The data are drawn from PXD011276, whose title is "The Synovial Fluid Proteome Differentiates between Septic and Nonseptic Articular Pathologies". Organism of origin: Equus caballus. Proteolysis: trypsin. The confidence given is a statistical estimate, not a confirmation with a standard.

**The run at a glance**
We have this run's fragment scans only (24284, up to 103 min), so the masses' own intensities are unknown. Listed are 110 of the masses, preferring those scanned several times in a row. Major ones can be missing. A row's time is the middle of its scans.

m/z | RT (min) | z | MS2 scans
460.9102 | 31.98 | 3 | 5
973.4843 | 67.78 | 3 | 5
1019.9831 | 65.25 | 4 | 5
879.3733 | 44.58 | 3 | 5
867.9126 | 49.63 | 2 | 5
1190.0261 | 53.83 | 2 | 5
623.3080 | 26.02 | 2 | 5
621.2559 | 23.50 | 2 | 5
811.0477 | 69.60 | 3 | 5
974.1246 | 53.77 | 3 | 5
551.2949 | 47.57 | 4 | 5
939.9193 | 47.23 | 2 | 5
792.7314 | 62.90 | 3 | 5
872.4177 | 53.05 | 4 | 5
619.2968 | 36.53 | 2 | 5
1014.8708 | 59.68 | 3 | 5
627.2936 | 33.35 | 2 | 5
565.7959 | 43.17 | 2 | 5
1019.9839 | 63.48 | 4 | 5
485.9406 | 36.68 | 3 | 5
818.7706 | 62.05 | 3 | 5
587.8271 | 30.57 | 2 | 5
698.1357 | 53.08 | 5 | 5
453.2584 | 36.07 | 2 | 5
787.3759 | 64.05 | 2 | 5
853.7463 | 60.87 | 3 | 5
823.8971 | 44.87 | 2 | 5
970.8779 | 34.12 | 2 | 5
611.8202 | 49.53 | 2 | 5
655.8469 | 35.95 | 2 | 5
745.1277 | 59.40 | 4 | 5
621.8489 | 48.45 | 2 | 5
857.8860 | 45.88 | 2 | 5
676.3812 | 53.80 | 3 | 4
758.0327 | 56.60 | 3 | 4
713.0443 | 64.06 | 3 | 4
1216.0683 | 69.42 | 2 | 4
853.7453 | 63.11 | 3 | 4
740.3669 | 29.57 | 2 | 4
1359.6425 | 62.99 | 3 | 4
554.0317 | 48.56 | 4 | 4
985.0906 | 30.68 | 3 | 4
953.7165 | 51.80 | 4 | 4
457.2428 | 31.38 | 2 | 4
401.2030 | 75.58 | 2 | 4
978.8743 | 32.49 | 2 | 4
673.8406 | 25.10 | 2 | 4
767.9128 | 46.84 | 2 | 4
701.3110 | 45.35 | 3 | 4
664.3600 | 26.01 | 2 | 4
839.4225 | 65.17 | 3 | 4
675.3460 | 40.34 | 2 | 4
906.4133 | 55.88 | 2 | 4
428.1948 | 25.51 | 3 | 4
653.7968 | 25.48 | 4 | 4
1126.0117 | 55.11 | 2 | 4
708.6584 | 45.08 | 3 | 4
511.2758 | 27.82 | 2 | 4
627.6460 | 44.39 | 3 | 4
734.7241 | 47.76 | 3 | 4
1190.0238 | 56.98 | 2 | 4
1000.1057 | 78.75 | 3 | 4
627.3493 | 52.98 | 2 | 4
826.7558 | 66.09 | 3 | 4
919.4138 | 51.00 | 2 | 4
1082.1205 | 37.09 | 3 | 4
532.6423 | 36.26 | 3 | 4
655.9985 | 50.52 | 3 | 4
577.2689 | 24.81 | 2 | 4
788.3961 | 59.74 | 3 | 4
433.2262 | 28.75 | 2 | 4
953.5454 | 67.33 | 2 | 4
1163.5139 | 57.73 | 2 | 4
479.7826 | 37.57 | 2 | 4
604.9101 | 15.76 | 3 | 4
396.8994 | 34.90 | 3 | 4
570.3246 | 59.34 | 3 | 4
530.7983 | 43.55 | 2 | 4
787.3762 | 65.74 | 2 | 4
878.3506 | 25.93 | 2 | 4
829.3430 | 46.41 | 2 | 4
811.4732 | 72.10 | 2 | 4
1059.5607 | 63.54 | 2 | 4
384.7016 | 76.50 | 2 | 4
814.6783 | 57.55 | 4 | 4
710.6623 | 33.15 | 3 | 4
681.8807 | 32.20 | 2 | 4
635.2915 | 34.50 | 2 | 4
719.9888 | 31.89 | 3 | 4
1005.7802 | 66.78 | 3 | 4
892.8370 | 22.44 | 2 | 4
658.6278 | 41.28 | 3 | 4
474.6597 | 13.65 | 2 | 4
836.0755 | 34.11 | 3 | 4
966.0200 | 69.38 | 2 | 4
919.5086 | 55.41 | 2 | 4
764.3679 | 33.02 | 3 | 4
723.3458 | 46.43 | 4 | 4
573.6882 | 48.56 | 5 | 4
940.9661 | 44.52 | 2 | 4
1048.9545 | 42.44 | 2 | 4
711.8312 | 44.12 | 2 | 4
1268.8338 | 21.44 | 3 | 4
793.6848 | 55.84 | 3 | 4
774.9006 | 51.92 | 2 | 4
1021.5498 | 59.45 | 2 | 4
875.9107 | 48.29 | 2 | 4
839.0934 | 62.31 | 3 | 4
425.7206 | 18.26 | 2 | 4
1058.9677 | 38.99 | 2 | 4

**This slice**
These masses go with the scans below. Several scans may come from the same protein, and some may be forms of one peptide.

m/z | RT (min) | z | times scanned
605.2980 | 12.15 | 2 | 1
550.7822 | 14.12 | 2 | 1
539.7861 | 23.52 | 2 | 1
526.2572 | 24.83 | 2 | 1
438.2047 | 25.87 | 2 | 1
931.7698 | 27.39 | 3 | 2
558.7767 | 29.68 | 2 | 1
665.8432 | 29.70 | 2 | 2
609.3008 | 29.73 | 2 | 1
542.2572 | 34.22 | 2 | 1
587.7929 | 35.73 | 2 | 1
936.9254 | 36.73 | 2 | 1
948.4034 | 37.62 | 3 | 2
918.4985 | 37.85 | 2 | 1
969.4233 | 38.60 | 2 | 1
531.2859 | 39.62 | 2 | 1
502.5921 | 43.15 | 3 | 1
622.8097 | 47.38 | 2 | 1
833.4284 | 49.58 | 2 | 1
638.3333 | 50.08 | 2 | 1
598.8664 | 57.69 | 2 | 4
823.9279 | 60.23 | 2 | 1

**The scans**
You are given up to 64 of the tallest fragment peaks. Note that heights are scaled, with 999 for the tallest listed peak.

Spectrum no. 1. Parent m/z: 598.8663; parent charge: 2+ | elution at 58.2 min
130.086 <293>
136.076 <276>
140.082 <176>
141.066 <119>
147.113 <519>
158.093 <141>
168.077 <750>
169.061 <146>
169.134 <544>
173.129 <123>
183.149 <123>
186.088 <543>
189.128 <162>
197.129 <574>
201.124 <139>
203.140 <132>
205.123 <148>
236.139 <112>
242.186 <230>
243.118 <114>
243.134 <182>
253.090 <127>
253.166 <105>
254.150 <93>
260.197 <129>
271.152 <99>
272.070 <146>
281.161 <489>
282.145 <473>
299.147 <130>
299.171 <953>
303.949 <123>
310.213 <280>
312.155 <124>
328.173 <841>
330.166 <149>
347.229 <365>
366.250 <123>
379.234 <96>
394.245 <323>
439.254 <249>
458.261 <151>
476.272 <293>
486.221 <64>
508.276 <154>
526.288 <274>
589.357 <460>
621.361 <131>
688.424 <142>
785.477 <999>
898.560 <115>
Suggested sequence: QGLLPVLESLK
Confidence: very high
Source protein: Apolipoprotein A-I (APOA1, A0A9L0RR06)
Marked peaks: y1 = 147.11, y2 = 260.20, y3 = 347.23, y4 = 476.27, y5 = 589.36, y6 = 688.42, y7 = 785.48, y8 = 898.56, b2 = 186.09, b3 = 299.17, y1-NH3 = 130.09, y2-H2O = 242.19, y4-H2O = 458.26, b2-H2O = 168.08, b2-NH3 = 169.06, b3-H2O = 281.16, b3-NH3 = 282.15, b4-H2O = 394.25, a2 = 158.09, internal-PV-CO = 169.13, internal-SL-CO = 173.13, internal-PV = 197.13, internal-SL = 201.12, internal-LE = 243.13, internal-LPV = 310.21, internal-LES-H2O = 312.16, internal-LES = 330.17, internal-PVLE = 439.25, internal-PVLES = 526.29

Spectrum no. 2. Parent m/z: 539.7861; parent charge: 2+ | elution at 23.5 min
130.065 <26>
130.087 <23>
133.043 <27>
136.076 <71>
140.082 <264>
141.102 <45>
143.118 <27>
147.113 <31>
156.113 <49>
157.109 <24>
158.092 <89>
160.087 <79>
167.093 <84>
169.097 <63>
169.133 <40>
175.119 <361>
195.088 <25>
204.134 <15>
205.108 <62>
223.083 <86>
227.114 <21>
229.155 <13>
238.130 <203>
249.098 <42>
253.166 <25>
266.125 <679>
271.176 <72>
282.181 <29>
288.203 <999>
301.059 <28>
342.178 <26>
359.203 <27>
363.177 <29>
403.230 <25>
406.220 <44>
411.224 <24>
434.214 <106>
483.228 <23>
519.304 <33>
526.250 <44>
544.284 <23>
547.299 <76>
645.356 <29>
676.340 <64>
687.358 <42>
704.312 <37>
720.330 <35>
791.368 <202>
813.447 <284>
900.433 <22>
Suggested sequence: (cam)-AHPALEDLR
Confidence: low
Next best: AH(cam)PALEDLR (very low)
Source protein: Apolipoprotein A-I (APOA1, A0A9L0RR06), if the peptide is right
Marked peaks, taking the likeliest candidate: y1 = 175.12, y2 = 288.20, y3 = 403.23, y5 = 645.36, y7 = 813.45, b2 = 266.13, b3 = 363.18, b4 = 434.21, b5 = 547.30, b6 = 676.34, b7 = 791.37, y1-H2O = 157.11, y1-NH3 = 158.09, y2-NH3 = 271.18, a2 = 238.13, a4 = 406.22, a5 = 519.30, internal-PA-CO = 141.10, internal-PA = 169.10, internal-PAL = 282.18, internal-PALE = 411.22, internal-PALED = 526.25

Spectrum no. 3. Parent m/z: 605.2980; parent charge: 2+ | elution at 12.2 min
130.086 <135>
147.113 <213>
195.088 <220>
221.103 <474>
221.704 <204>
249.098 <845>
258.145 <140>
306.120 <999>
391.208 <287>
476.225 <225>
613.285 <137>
Suggested sequence: (pyro)-QHGLGHGHQQK
Confidence: very high
Source protein: Thiol proteinase inhibitor (KNG1, A0A5F5PUE2)
Marked peaks: y1 = 147.11, b2 = 249.10, b3 = 306.12, b5 = 476.23, b6 = 613.29, y1-NH3 = 130.09, y2-NH3 = 258.15, a2 = 221.10, internal-HG = 195.09

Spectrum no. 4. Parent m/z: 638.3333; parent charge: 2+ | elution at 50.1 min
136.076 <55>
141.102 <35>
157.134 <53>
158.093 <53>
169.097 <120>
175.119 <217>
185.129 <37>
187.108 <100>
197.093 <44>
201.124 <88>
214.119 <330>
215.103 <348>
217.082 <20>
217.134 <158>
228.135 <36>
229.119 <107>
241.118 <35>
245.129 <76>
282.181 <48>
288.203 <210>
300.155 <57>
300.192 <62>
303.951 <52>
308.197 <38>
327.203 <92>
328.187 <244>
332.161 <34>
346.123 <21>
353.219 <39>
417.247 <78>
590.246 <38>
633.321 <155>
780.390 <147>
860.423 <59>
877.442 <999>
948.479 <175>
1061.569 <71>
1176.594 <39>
Suggested sequence: VN(deam)LAPFSEELR
Confidence: very high
Source protein: Apolipoprotein A-I (APOA1, A0A9L0RR06)
Marked peaks: y1 = 175.12, y2 = 288.20, y3 = 417.25, y5 = 633.32, y6 = 780.39, y7 = 877.44, y8 = 948.48, y9 = 1061.57, y10 = 1176.59, b2 = 215.10, b3 = 328.19, y1-NH3 = 158.09, y7-NH3 = 860.42, b2-H2O = 197.09, a2 = 187.11, a3 = 300.19, internal-AP-CO = 141.10, internal-LA-CO = 157.13, internal-AP = 169.10, internal-LA = 185.13, internal-N(deam)L-CO = 201.12, internal-SE = 217.08, internal-PF-CO = 217.13, internal-N(deam)L = 229.12, internal-PF = 245.13, internal-LAP = 282.18, internal-N(deam)LA = 300.16, internal-PFS = 332.16, internal-SEE = 346.12, internal-PFSEE = 590.25

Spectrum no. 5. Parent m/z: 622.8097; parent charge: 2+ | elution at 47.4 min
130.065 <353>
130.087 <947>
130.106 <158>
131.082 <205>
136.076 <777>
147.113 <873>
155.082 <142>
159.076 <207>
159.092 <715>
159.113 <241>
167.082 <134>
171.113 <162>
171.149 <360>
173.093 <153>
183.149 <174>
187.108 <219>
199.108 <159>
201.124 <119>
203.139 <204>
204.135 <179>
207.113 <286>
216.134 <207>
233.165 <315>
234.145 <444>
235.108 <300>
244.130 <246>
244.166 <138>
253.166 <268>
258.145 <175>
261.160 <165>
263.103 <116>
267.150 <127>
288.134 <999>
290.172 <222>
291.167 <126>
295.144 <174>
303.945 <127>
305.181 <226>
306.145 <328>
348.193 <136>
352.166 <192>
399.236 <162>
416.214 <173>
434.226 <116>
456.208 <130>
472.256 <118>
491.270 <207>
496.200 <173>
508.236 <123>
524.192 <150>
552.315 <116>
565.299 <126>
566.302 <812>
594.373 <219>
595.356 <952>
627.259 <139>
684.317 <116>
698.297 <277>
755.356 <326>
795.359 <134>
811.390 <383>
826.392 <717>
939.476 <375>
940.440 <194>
Suggested sequence: ASFLAAIDEASK with a sodium ion in place of a proton (+21.982 Da); the site is not settled
Confidence: high
Source protein: Apolipoprotein A-I (APOA1, A0A9L0RR06)
Marked peaks: y1 = 147.11, y2 = 234.15, y3 = 305.18, y4 = 434.23, y6 = 684.32, y7 = 755.36, y8 = 826.39, y9 = 939.48, b2 = 159.08, b3 = 306.15, b8 = 811.39, b9 = 940.44, y1-NH3 = 130.09, y2-H2O = 216.13, y4-H2O = 416.21, b3-H2O = 288.13, b5-H2O = 472.26, a2 = 131.08, internal-SFL = 348.19

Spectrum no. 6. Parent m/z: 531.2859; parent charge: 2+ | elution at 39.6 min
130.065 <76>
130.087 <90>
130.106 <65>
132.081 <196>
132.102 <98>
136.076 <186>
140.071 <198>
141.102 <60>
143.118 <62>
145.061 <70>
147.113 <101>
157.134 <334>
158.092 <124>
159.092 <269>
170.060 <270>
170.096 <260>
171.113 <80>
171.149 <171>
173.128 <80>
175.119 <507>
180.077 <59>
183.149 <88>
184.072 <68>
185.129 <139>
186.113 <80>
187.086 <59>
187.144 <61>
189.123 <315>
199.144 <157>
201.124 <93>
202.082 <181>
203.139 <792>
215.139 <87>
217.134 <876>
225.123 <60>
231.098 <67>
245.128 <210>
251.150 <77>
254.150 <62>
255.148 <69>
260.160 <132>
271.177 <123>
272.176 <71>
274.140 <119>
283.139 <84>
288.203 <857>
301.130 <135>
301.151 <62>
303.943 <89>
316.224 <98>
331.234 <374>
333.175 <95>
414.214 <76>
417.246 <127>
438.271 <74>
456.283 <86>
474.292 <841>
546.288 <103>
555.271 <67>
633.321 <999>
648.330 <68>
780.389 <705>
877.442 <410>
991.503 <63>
Compared with scan 4, this peptide measures about 214.09 Da lighter. The peaks in common include scan 4's y1, y2, y3, y5, y6 and y7.
Suggested sequence: LAPFSEELR
Confidence: very high
Source protein: Apolipoprotein A-I (APOA1, A0A9L0RR06)
Marked peaks: y1 = 175.12, y2 = 288.20, y3 = 417.25, y4 = 546.29, y5 = 633.32, y6 = 780.39, y7 = 877.44, b2 = 185.13, y1-NH3 = 158.09, y2-NH3 = 271.18, a2 = 157.13

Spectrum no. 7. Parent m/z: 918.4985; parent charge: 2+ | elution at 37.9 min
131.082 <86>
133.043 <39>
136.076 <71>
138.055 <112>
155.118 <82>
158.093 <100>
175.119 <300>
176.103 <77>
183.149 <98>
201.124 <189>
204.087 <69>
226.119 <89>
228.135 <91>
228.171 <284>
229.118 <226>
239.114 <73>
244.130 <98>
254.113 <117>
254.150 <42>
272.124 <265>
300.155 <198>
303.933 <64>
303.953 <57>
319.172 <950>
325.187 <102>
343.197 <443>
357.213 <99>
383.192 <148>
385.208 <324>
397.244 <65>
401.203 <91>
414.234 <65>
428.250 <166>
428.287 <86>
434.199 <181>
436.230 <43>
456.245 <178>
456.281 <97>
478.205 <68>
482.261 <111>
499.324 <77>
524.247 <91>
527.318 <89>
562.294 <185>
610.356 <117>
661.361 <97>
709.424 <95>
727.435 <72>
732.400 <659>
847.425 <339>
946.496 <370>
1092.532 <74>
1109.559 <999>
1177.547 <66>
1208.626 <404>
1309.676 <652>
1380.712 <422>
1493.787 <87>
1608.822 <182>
Suggested sequence: VKDLATVYVDAVKDSGR
Confidence: very high
Source protein: Apolipoprotein A-I (APOA1, A0A9L0RR06)
Marked peaks: y1 = 175.12, y3 = 319.17, y4 = 434.20, y5 = 562.29, y6 = 661.36, y7 = 732.40, y8 = 847.43, y9 = 946.50, y10 = 1109.56, y11 = 1208.63, y12 = 1309.68, y13 = 1380.71, y14 = 1493.79, y15 = 1608.82, b2 = 228.17, b3 = 343.20, b4 = 456.28, b5 = 527.32, b7 = 727.44, y1-NH3 = 158.09, y10-NH3 = 1092.53, b3-H2O = 325.19, b6-H2O = 610.36, b7-H2O = 709.42, a4 = 428.29, a5 = 499.32, internal-TV = 201.12, internal-DL = 229.12, internal-KD = 244.13, internal-DLA = 300.16, internal-KDL = 357.21, internal-VDAV = 385.21, internal-DLAT = 401.20, internal-DAVK = 414.23, internal-KDLA = 428.25, Y immonium = 136.08

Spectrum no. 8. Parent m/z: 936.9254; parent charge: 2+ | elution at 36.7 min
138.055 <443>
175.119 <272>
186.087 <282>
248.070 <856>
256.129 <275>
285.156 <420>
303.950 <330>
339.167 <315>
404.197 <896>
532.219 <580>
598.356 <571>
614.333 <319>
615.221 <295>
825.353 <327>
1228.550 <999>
Suggested sequence: SC(cam)VNAIPDQC(cam)NPLPC(cam)K
Confidence: high
Source protein: Vitamin K-dependent protein S (PROS1, A0A3Q2HAN3)
Marked peaks: y3 = 404.20, y5 = 614.33, y10 = 1228.55, b2 = 248.07, b5 = 532.22, internal-NA = 186.09, internal-VNA = 285.16, internal-PDQC(cam)N = 615.22

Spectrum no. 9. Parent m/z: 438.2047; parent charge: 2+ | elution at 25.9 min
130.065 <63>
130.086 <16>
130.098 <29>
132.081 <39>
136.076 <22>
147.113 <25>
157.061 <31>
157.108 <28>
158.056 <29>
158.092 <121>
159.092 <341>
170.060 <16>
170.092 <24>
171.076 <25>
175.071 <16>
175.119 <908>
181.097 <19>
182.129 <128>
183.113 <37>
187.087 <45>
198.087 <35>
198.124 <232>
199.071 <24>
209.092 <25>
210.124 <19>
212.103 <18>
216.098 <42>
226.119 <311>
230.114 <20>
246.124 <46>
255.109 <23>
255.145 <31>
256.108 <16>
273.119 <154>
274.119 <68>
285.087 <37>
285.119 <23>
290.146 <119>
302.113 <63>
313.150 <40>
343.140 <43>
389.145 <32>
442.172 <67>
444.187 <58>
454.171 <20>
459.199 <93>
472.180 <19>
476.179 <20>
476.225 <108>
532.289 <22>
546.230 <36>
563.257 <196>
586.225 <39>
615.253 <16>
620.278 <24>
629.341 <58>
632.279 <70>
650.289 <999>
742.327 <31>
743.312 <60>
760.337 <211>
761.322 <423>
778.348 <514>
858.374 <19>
Suggested sequence: PQSSWDR
Confidence: very high
Source protein: Apolipoprotein A-I (APOA1, A0A9L0RR06)
Marked peaks: y1 = 175.12, y2 = 290.15, y3 = 476.23, y4 = 563.26, y5 = 650.29, y6 = 778.35, b2 = 226.12, b3 = 313.15, y1-H2O = 157.11, y1-NH3 = 158.09, y2-NH3 = 273.12, y3-NH3 = 459.20, y4-NH3 = 546.23, y5-H2O = 632.28, y6-H2O = 760.34, y6-NH3 = 761.32, b2-NH3 = 209.09, a2 = 198.12, internal-SS-H2O = 157.06, internal-SS = 175.07, internal-QS-H2O = 198.09, internal-QS = 216.10, internal-SW-CO = 246.12, internal-SW-H2O = 256.11, internal-SW = 274.12, internal-WD = 302.11, internal-SWD = 389.15, internal-SSWD = 476.18, W immonium = 159.09

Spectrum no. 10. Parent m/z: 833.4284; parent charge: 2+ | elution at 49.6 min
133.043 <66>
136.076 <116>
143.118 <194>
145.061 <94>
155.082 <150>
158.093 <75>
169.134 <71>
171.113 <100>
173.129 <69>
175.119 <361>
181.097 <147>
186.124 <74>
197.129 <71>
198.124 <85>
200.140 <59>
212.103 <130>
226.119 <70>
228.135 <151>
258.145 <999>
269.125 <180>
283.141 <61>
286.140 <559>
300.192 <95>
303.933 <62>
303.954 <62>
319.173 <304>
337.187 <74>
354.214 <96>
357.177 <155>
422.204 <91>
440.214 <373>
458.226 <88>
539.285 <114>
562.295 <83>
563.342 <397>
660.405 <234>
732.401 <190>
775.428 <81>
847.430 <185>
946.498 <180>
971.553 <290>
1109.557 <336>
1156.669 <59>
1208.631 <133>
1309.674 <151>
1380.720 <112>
Against scan 7, this peptide measures about 170.14 Da lighter. Recurring here: scan 7's y5, y7, y8, y9, y10, y11, y12 and y13. Shifted by that mass: that scan's b4 to 286.14 (b2 here), b5 to 357.18 (b3 here).
Suggested sequence: (cam)-DLATVYVDAVKDSGR
Confidence: moderate
Source protein: Apolipoprotein A-I (APOA1, A0A9L0RR06), if the peptide is right
Marked peaks: y1 = 175.12, y3 = 319.17, y5 = 562.30, y7 = 732.40, y8 = 847.43, y9 = 946.50, y10 = 1109.56, y11 = 1208.63, y12 = 1309.67, y13 = 1380.72, b2 = 286.14, b3 = 357.18, b4 = 458.23, y1-NH3 = 158.09, b4-H2O = 440.21, b5-H2O = 539.29, a1 = 145.06, a2 = 258.15, internal-AV-CO = 143.12, internal-AV = 171.11, Y immonium = 136.08

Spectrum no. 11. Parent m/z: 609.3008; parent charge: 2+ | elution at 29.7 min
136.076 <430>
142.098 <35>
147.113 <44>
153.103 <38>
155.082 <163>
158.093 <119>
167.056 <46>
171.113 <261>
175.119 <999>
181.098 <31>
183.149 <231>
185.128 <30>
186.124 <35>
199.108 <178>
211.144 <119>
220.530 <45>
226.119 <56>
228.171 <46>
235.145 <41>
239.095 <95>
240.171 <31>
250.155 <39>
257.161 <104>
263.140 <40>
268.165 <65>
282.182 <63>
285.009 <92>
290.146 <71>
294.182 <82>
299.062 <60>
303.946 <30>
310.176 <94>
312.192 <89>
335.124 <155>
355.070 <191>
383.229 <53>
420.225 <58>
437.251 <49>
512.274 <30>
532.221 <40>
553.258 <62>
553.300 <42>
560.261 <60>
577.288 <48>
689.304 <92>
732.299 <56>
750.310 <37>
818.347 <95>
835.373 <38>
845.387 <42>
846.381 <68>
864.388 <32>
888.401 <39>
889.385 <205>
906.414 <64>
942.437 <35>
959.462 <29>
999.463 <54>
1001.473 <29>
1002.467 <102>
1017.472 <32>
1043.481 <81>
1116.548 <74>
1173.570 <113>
Suggested sequence: TPLAEEMRDR
Confidence: very high
Source protein: Apolipoprotein A-I (APOA1, A0A9L0RR06)
Marked peaks: y1 = 175.12, y2 = 290.15, y4 = 577.29, y6 = 835.37, y7 = 906.41, y9 = 1116.55, b2 = 199.11, b3 = 312.19, b4 = 383.23, b5 = 512.27, b9 = 1043.48, y1-NH3 = 158.09, y4-NH3 = 560.26, y5-NH3 = 689.30, y6-NH3 = 818.35, y7-H2O = 888.40, y7-NH3 = 889.39, y8-NH3 = 1002.47, b2-H2O = 181.10, b3-H2O = 294.18, a2 = 171.11, internal-PL-CO = 183.15, internal-LA = 185.13, internal-PL = 211.14, internal-PLA = 282.18, internal-EMRD = 532.22

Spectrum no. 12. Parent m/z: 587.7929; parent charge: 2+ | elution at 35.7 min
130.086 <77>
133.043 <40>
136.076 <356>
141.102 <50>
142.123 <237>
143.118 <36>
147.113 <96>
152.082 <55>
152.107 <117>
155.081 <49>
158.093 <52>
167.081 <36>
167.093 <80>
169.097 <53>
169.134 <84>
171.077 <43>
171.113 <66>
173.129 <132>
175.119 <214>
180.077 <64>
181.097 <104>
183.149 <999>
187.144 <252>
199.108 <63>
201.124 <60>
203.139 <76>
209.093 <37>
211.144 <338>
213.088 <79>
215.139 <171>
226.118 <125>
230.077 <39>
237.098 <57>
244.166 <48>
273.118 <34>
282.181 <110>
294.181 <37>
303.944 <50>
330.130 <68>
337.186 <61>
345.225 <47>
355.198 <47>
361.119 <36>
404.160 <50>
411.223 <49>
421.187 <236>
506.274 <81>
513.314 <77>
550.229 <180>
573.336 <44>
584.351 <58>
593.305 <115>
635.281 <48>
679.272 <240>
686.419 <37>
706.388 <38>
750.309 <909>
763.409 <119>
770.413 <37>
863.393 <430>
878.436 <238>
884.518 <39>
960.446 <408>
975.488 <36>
Suggested sequence: LTPLAEEMRD
Confidence: very high
Source protein: Apolipoprotein A-I (APOA1, A0A9L0RR06)
Marked peaks: y3 = 421.19, y4 = 550.23, y5 = 679.27, y6 = 750.31, y7 = 863.39, y8 = 960.45, b2 = 215.14, y2-NH3 = 273.12, y3-NH3 = 404.16, b3-H2O = 294.18, a2 = 187.14, internal-PLA = 282.18, internal-AEE = 330.13, internal-PLAE = 411.22

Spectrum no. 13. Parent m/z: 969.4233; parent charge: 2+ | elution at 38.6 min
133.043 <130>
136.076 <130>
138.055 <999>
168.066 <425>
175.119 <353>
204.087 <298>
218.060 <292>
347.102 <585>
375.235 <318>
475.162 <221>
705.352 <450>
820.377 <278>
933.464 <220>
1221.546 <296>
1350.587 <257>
Suggested sequence: C(cam)GEQLEC(cam)QLDTGGDLSR
Confidence: very high
Source protein: Kazal type serine peptidase inhibitor domain 1 (KAZALD1, A0A9L0RZB1)
Marked peaks: y1 = 175.12, y3 = 375.24, y7 = 705.35, y8 = 820.38, y9 = 933.46, y11 = 1221.55, y12 = 1350.59, b2 = 218.06, b3 = 347.10, b4 = 475.16, a1 = 133.04

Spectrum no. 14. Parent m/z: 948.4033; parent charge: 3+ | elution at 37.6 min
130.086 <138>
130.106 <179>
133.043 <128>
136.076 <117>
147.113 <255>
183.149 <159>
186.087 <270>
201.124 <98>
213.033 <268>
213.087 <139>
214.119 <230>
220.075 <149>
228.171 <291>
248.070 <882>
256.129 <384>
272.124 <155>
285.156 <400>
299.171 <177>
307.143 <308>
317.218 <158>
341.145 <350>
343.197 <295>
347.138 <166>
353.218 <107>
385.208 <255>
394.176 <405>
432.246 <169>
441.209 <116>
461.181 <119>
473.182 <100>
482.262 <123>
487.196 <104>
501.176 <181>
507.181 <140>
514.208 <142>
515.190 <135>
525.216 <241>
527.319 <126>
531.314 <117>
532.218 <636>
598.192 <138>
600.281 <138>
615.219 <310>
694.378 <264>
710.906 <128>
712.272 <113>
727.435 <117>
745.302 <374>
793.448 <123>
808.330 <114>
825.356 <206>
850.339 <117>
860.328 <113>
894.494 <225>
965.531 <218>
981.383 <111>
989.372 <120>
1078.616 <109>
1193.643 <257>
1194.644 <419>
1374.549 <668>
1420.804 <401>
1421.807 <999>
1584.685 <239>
Against scan 8, the neutral mass is about 970.35 Da heavier. Shared peaks include that scan's b2 and b5. Moved by the same mass: that scan's y3 to 1374.55 (y11 here), y5 to 1584.69 (y13 here).
Suggested sequence: SC(cam)VNAIPDQC(cam)NPLPC(cam)KEDGYMSC(cam)K
Confidence: very high
Source protein: Vitamin K-dependent protein S (PROS1, A0A3Q2HAN3)
Marked peaks: y1 = 147.11, y2 = 307.14, y3 = 394.18, y4 = 525.22, y6 = 745.30, y7 = 860.33, y8 = 989.37, y11 = 1374.55, y13 = 1584.69, b2 = 248.07, b3 = 347.14, b4 = 461.18, b5 = 532.22, y1-NH3 = 130.09, b5-H2O = 514.21, b5-NH3 = 515.19, a2 = 220.08, internal-VNA = 285.16, internal-NAI = 299.17, internal-PDQ = 341.15, internal-PDQC(cam) = 501.18, internal-PDQC(cam)N = 615.22, internal-PDQC(cam)NP = 712.27, C(cam) immonium = 133.04, Y immonium = 136.08

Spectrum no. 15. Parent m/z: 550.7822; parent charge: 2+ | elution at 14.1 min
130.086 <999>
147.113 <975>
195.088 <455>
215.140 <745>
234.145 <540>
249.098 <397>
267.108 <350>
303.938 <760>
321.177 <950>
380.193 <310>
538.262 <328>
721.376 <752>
Suggested sequence: HELM(ox)RPSSK
Confidence: very high
Source protein: [histone H3]-lysine(9) N-methyltransferase (EHMT1, A0A9L0S4R7)
Marked peaks: y1 = 147.11, y2 = 234.15, y3 = 321.18, b2 = 267.11, b3 = 380.19, y1-NH3 = 130.09, b2-H2O = 249.10

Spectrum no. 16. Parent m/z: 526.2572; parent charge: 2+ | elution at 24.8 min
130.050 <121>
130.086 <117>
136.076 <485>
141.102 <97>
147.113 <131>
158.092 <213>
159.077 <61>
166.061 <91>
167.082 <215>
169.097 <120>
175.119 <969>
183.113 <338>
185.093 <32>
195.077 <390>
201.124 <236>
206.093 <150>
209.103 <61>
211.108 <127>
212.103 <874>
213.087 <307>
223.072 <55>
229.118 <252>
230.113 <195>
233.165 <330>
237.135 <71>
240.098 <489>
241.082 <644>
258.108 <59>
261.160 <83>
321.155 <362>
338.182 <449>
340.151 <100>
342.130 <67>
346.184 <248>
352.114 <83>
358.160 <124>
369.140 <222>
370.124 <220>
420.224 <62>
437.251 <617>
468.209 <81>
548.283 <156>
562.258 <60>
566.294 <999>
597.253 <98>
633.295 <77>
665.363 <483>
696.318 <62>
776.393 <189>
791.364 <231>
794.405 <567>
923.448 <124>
Suggested sequence: QEEVEVYR
Confidence: very high
Source protein: Apolipoprotein A-I (APOA1, A0A9L0RR06)
Marked peaks: y1 = 175.12, y2 = 338.18, y3 = 437.25, y4 = 566.29, y5 = 665.36, y6 = 794.41, y7 = 923.45, b2 = 258.11, y1-NH3 = 158.09, y2-NH3 = 321.16, y3-NH3 = 420.22, y4-H2O = 548.28, y6-H2O = 776.39, b2-H2O = 240.10, b2-NH3 = 241.08, b3-H2O = 369.14, b3-NH3 = 370.12, b4-H2O = 468.21, b5-H2O = 597.25, b6-H2O = 696.32, a2 = 230.11, internal-EV-CO = 201.12, internal-EV-H2O = 211.11, internal-EV = 229.12, internal-EEV-H2O = 340.15, internal-EEV = 358.16, Y immonium = 136.08

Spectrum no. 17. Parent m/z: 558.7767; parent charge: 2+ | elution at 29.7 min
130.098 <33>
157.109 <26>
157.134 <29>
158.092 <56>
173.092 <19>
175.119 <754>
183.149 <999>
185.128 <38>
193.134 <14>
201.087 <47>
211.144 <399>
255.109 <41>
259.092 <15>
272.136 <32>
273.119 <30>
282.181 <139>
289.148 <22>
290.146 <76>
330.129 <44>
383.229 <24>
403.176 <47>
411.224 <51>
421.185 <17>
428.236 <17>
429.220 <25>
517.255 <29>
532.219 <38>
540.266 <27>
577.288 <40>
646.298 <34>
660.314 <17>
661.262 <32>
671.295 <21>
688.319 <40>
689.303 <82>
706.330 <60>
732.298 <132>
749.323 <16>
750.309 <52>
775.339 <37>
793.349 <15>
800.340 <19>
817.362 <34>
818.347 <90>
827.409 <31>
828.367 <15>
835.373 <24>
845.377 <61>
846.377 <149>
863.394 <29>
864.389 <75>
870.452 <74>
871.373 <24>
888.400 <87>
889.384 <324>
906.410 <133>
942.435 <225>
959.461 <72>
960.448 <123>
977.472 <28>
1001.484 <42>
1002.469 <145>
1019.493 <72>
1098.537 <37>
Against scan 11, the neutral mass is about 101.05 Da lighter. The peaks in common include scan 11's y1, y2, y4, y6 and y7. Shifted by that mass: that scan's b3 to 211.14 (b2 here), b4 to 282.18 (b3 here), b5 to 411.22 (b4 here), b9 to 942.44 (b8 here).
Suggested sequence: PLAEEMRDR
Confidence: very high
Source protein: Apolipoprotein A-I (APOA1, A0A9L0RR06)
Marked peaks: y1 = 175.12, y2 = 290.15, y4 = 577.29, y4^2 = 289.15, y5 = 706.33, y6 = 835.37, y7 = 906.41, y8 = 1019.49, b2 = 211.14, b3 = 282.18, b4 = 411.22, b5 = 540.27, b7 = 827.41, b8 = 942.44, y1-H2O = 157.11, y1-NH3 = 158.09, y2-H2O = 272.14, y2-NH3 = 273.12, y3-H2O = 428.24, y3-NH3 = 429.22, y5-H2O = 688.32, y5-NH3 = 689.30, y6-H2O = 817.36, y6-NH3 = 818.35, y7-H2O = 888.40, y7-NH3 = 889.38, y8-H2O = 1001.48, y8-NH3 = 1002.47, b2-H2O = 193.13, a2 = 183.15, a4 = 383.23, internal-LA-CO = 157.13, internal-AE-CO = 173.09, internal-LA = 185.13, internal-AE = 201.09, internal-EE = 259.09, internal-AEE = 330.13, internal-MRD = 403.18, internal-EMRD = 532.22

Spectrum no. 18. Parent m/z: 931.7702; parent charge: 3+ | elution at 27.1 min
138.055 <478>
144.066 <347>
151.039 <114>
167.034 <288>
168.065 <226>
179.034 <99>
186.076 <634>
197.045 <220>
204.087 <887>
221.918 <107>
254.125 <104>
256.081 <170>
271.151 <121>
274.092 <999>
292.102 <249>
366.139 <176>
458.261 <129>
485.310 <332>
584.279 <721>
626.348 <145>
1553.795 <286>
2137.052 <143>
Suggested sequence: unknown

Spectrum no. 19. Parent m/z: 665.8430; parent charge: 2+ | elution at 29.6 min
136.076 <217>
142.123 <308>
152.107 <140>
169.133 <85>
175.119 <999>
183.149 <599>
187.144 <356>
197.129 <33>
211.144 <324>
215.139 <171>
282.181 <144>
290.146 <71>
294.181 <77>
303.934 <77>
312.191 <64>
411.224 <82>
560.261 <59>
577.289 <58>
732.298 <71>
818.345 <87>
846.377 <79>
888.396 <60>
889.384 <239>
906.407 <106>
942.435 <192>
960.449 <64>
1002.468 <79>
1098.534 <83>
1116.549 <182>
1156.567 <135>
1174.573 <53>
Relative to scan 11, this peptide measures about 113.08 Da heavier. Recurring here: scan 11's y1, y2, y4, y7 and y9. Moved by the same mass: that scan's b2 to 312.19 (b3 here), b9 to 1156.57 (b10 here).
Suggested sequence: LTPLAEEMRDR
Confidence: very high
Source protein: Apolipoprotein A-I (APOA1, A0A9L0RR06)
Marked peaks: y1 = 175.12, y2 = 290.15, y4 = 577.29, y7 = 906.41, y9 = 1116.55, b2 = 215.14, b3 = 312.19, b10 = 1156.57, y4-NH3 = 560.26, y6-NH3 = 818.35, y7-H2O = 888.40, y7-NH3 = 889.38, y8-NH3 = 1002.47, y9-H2O = 1098.53, b2-H2O = 197.13, b3-H2O = 294.18, a2 = 187.14, internal-PL-CO = 183.15, internal-PL = 211.14, internal-PLA = 282.18, internal-PLAE = 411.22

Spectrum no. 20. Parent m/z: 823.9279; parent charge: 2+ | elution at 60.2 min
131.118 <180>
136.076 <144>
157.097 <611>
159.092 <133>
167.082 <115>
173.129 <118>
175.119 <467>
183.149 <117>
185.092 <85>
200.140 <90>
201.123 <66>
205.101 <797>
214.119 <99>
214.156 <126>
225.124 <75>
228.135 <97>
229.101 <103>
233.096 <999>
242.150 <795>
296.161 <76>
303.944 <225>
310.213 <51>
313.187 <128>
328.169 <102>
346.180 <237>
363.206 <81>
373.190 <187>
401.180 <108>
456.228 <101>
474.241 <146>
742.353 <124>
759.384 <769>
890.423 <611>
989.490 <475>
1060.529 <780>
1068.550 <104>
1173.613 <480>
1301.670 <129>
Suggested sequence: TMLQIAVMPMLNER
Confidence: very high
Source protein: Phospholipid transfer protein (PLTP, F7CR03)
Marked peaks: y1 = 175.12, y6 = 759.38, y7 = 890.42, y8 = 989.49, y9 = 1060.53, y10 = 1173.61, y11 = 1301.67, b2 = 233.10, b3 = 346.18, b4 = 474.24, y3-NH3 = 401.18, y6-NH3 = 742.35, b3-H2O = 328.17, b4-H2O = 456.23, a2 = 205.10, internal-LN-CO = 200.14, internal-LQ-CO = 214.16, internal-LN = 228.14, internal-MP = 229.10, internal-LQ = 242.15, internal-QIA = 313.19, internal-MLQ = 373.19

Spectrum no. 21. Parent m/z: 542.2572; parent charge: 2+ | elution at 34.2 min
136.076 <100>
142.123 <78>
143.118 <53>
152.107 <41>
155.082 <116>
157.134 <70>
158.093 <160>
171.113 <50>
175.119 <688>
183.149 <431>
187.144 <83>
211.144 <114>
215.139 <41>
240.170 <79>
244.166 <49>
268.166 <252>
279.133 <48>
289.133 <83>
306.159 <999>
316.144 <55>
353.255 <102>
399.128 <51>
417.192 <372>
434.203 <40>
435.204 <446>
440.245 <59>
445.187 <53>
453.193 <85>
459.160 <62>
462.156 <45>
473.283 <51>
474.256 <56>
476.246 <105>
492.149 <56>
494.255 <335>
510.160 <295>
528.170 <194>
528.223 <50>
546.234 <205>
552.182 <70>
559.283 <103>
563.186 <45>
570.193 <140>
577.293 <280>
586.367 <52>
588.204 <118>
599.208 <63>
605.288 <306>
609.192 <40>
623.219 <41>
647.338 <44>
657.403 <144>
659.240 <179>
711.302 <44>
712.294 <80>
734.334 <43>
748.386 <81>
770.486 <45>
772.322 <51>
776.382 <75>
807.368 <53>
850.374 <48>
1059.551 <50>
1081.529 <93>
Relative to scan 12, the neutral mass is about 91.07 Da lighter. Recurring here: scan 12's b2. Shifted by that mass: that scan's y5 to 588.20 (y4 here), y6 to 659.24 (y5 here), y7 to 772.32 (y6 here).
Suggested sequence: LTPLAEEMR, carrying an aluminium ion in place of three protons (+23.958 Da) at an undetermined site
Confidence: high
Source protein: Apolipoprotein A-I (APOA1, A0A9L0RR06)
Marked peaks: y1 = 175.12, y2 = 306.16, y3 = 435.20, y4 = 588.20, y5 = 659.24, y6 = 772.32, b2 = 215.14, y1-NH3 = 158.09, y2-NH3 = 289.13, y3-H2O = 417.19, y4-H2O = 570.19, a2 = 187.14

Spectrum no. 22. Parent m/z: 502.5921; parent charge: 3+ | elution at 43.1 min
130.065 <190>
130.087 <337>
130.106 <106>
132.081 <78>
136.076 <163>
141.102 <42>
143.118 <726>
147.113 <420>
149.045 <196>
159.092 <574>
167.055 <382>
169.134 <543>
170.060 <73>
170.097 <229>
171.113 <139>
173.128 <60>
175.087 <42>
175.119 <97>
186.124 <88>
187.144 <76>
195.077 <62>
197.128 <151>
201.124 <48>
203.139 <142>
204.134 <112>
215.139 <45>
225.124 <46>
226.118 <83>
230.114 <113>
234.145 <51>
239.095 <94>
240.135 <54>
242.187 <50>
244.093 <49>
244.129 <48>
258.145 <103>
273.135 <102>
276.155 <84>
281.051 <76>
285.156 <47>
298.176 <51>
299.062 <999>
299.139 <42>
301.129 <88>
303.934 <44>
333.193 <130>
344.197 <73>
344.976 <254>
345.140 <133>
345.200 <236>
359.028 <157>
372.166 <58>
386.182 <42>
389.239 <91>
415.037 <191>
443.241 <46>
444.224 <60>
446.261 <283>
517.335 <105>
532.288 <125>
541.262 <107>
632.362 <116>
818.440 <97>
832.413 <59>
Suggested sequence: PVTQDFWDKLEK
Confidence: very high
Source protein: Apolipoprotein A-I (APOA1, A0A9L0RR06)
Marked peaks: y1 = 147.11, y2 = 276.16, y3 = 389.24, y4 = 517.34, y5 = 632.36, y6 = 818.44, b2 = 197.13, b3 = 298.18, b5 = 541.26, y1-NH3 = 130.09, y2-H2O = 258.15, a2 = 169.13, internal-TQD = 345.14, W immonium = 159.09

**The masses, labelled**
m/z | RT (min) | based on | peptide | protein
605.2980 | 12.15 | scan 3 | (pyro)-QHGLGHGHQQK | KNG1
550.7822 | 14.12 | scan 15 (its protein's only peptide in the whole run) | HELM(ox)RPSSK | EHMT1 (rests on one peptide)
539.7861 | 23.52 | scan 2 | (cam)-AHPALEDLR (uncertain) | APOA1, if the peptide is right
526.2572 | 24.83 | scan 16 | QEEVEVYR | APOA1
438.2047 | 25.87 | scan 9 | PQSSWDR | APOA1
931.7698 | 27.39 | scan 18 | unknown | -
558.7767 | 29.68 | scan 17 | PLAEEMRDR | APOA1
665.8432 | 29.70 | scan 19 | LTPLAEEMRDR | APOA1
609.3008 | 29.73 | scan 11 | TPLAEEMRDR | APOA1
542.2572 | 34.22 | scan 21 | LTPLAEEMR with an aluminium ion in place of three protons (+23.958 Da); the site is not settled | APOA1
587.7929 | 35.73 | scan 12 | LTPLAEEMRD | APOA1
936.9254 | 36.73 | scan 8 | SC(cam)VNAIPDQC(cam)NPLPC(cam)K | PROS1
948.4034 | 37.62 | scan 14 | SC(cam)VNAIPDQC(cam)NPLPC(cam)KEDGYMSC(cam)K | PROS1
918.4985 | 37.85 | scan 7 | VKDLATVYVDAVKDSGR | APOA1
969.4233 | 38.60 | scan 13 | C(cam)GEQLEC(cam)QLDTGGDLSR | KAZALD1
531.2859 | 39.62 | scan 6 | LAPFSEELR | APOA1
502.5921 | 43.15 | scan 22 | PVTQDFWDKLEK | APOA1
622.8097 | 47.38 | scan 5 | ASFLAAIDEASK with a sodium ion in place of a proton (+21.982 Da); the site is not settled | APOA1
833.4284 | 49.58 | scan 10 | (cam)-DLATVYVDAVKDSGR (uncertain) | APOA1, if the peptide is right
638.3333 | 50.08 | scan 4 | VN(deam)LAPFSEELR | APOA1
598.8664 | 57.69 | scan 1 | QGLLPVLESLK | APOA1
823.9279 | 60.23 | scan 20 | TMLQIAVMPMLNER | PLTP

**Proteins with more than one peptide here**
- Scans 1, 4, 5, 6, 7, 9, 11, 12, 16, 17, 19, 21 and 22: 13 peptides of Apolipoprotein A-I (APOA1, A0A9L0RR06). These scans cover residues 27-50, 89-100, 132-139, 149-159, 169-179 and 224-246 of its 251 residues. Scans 2 and 10 may belong here too.
- Scans 8 and 14: 2 peptides of Vitamin K-dependent protein S (PROS1, A0A3Q2HAN3). These scans cover residues 349-372 of its 912 residues.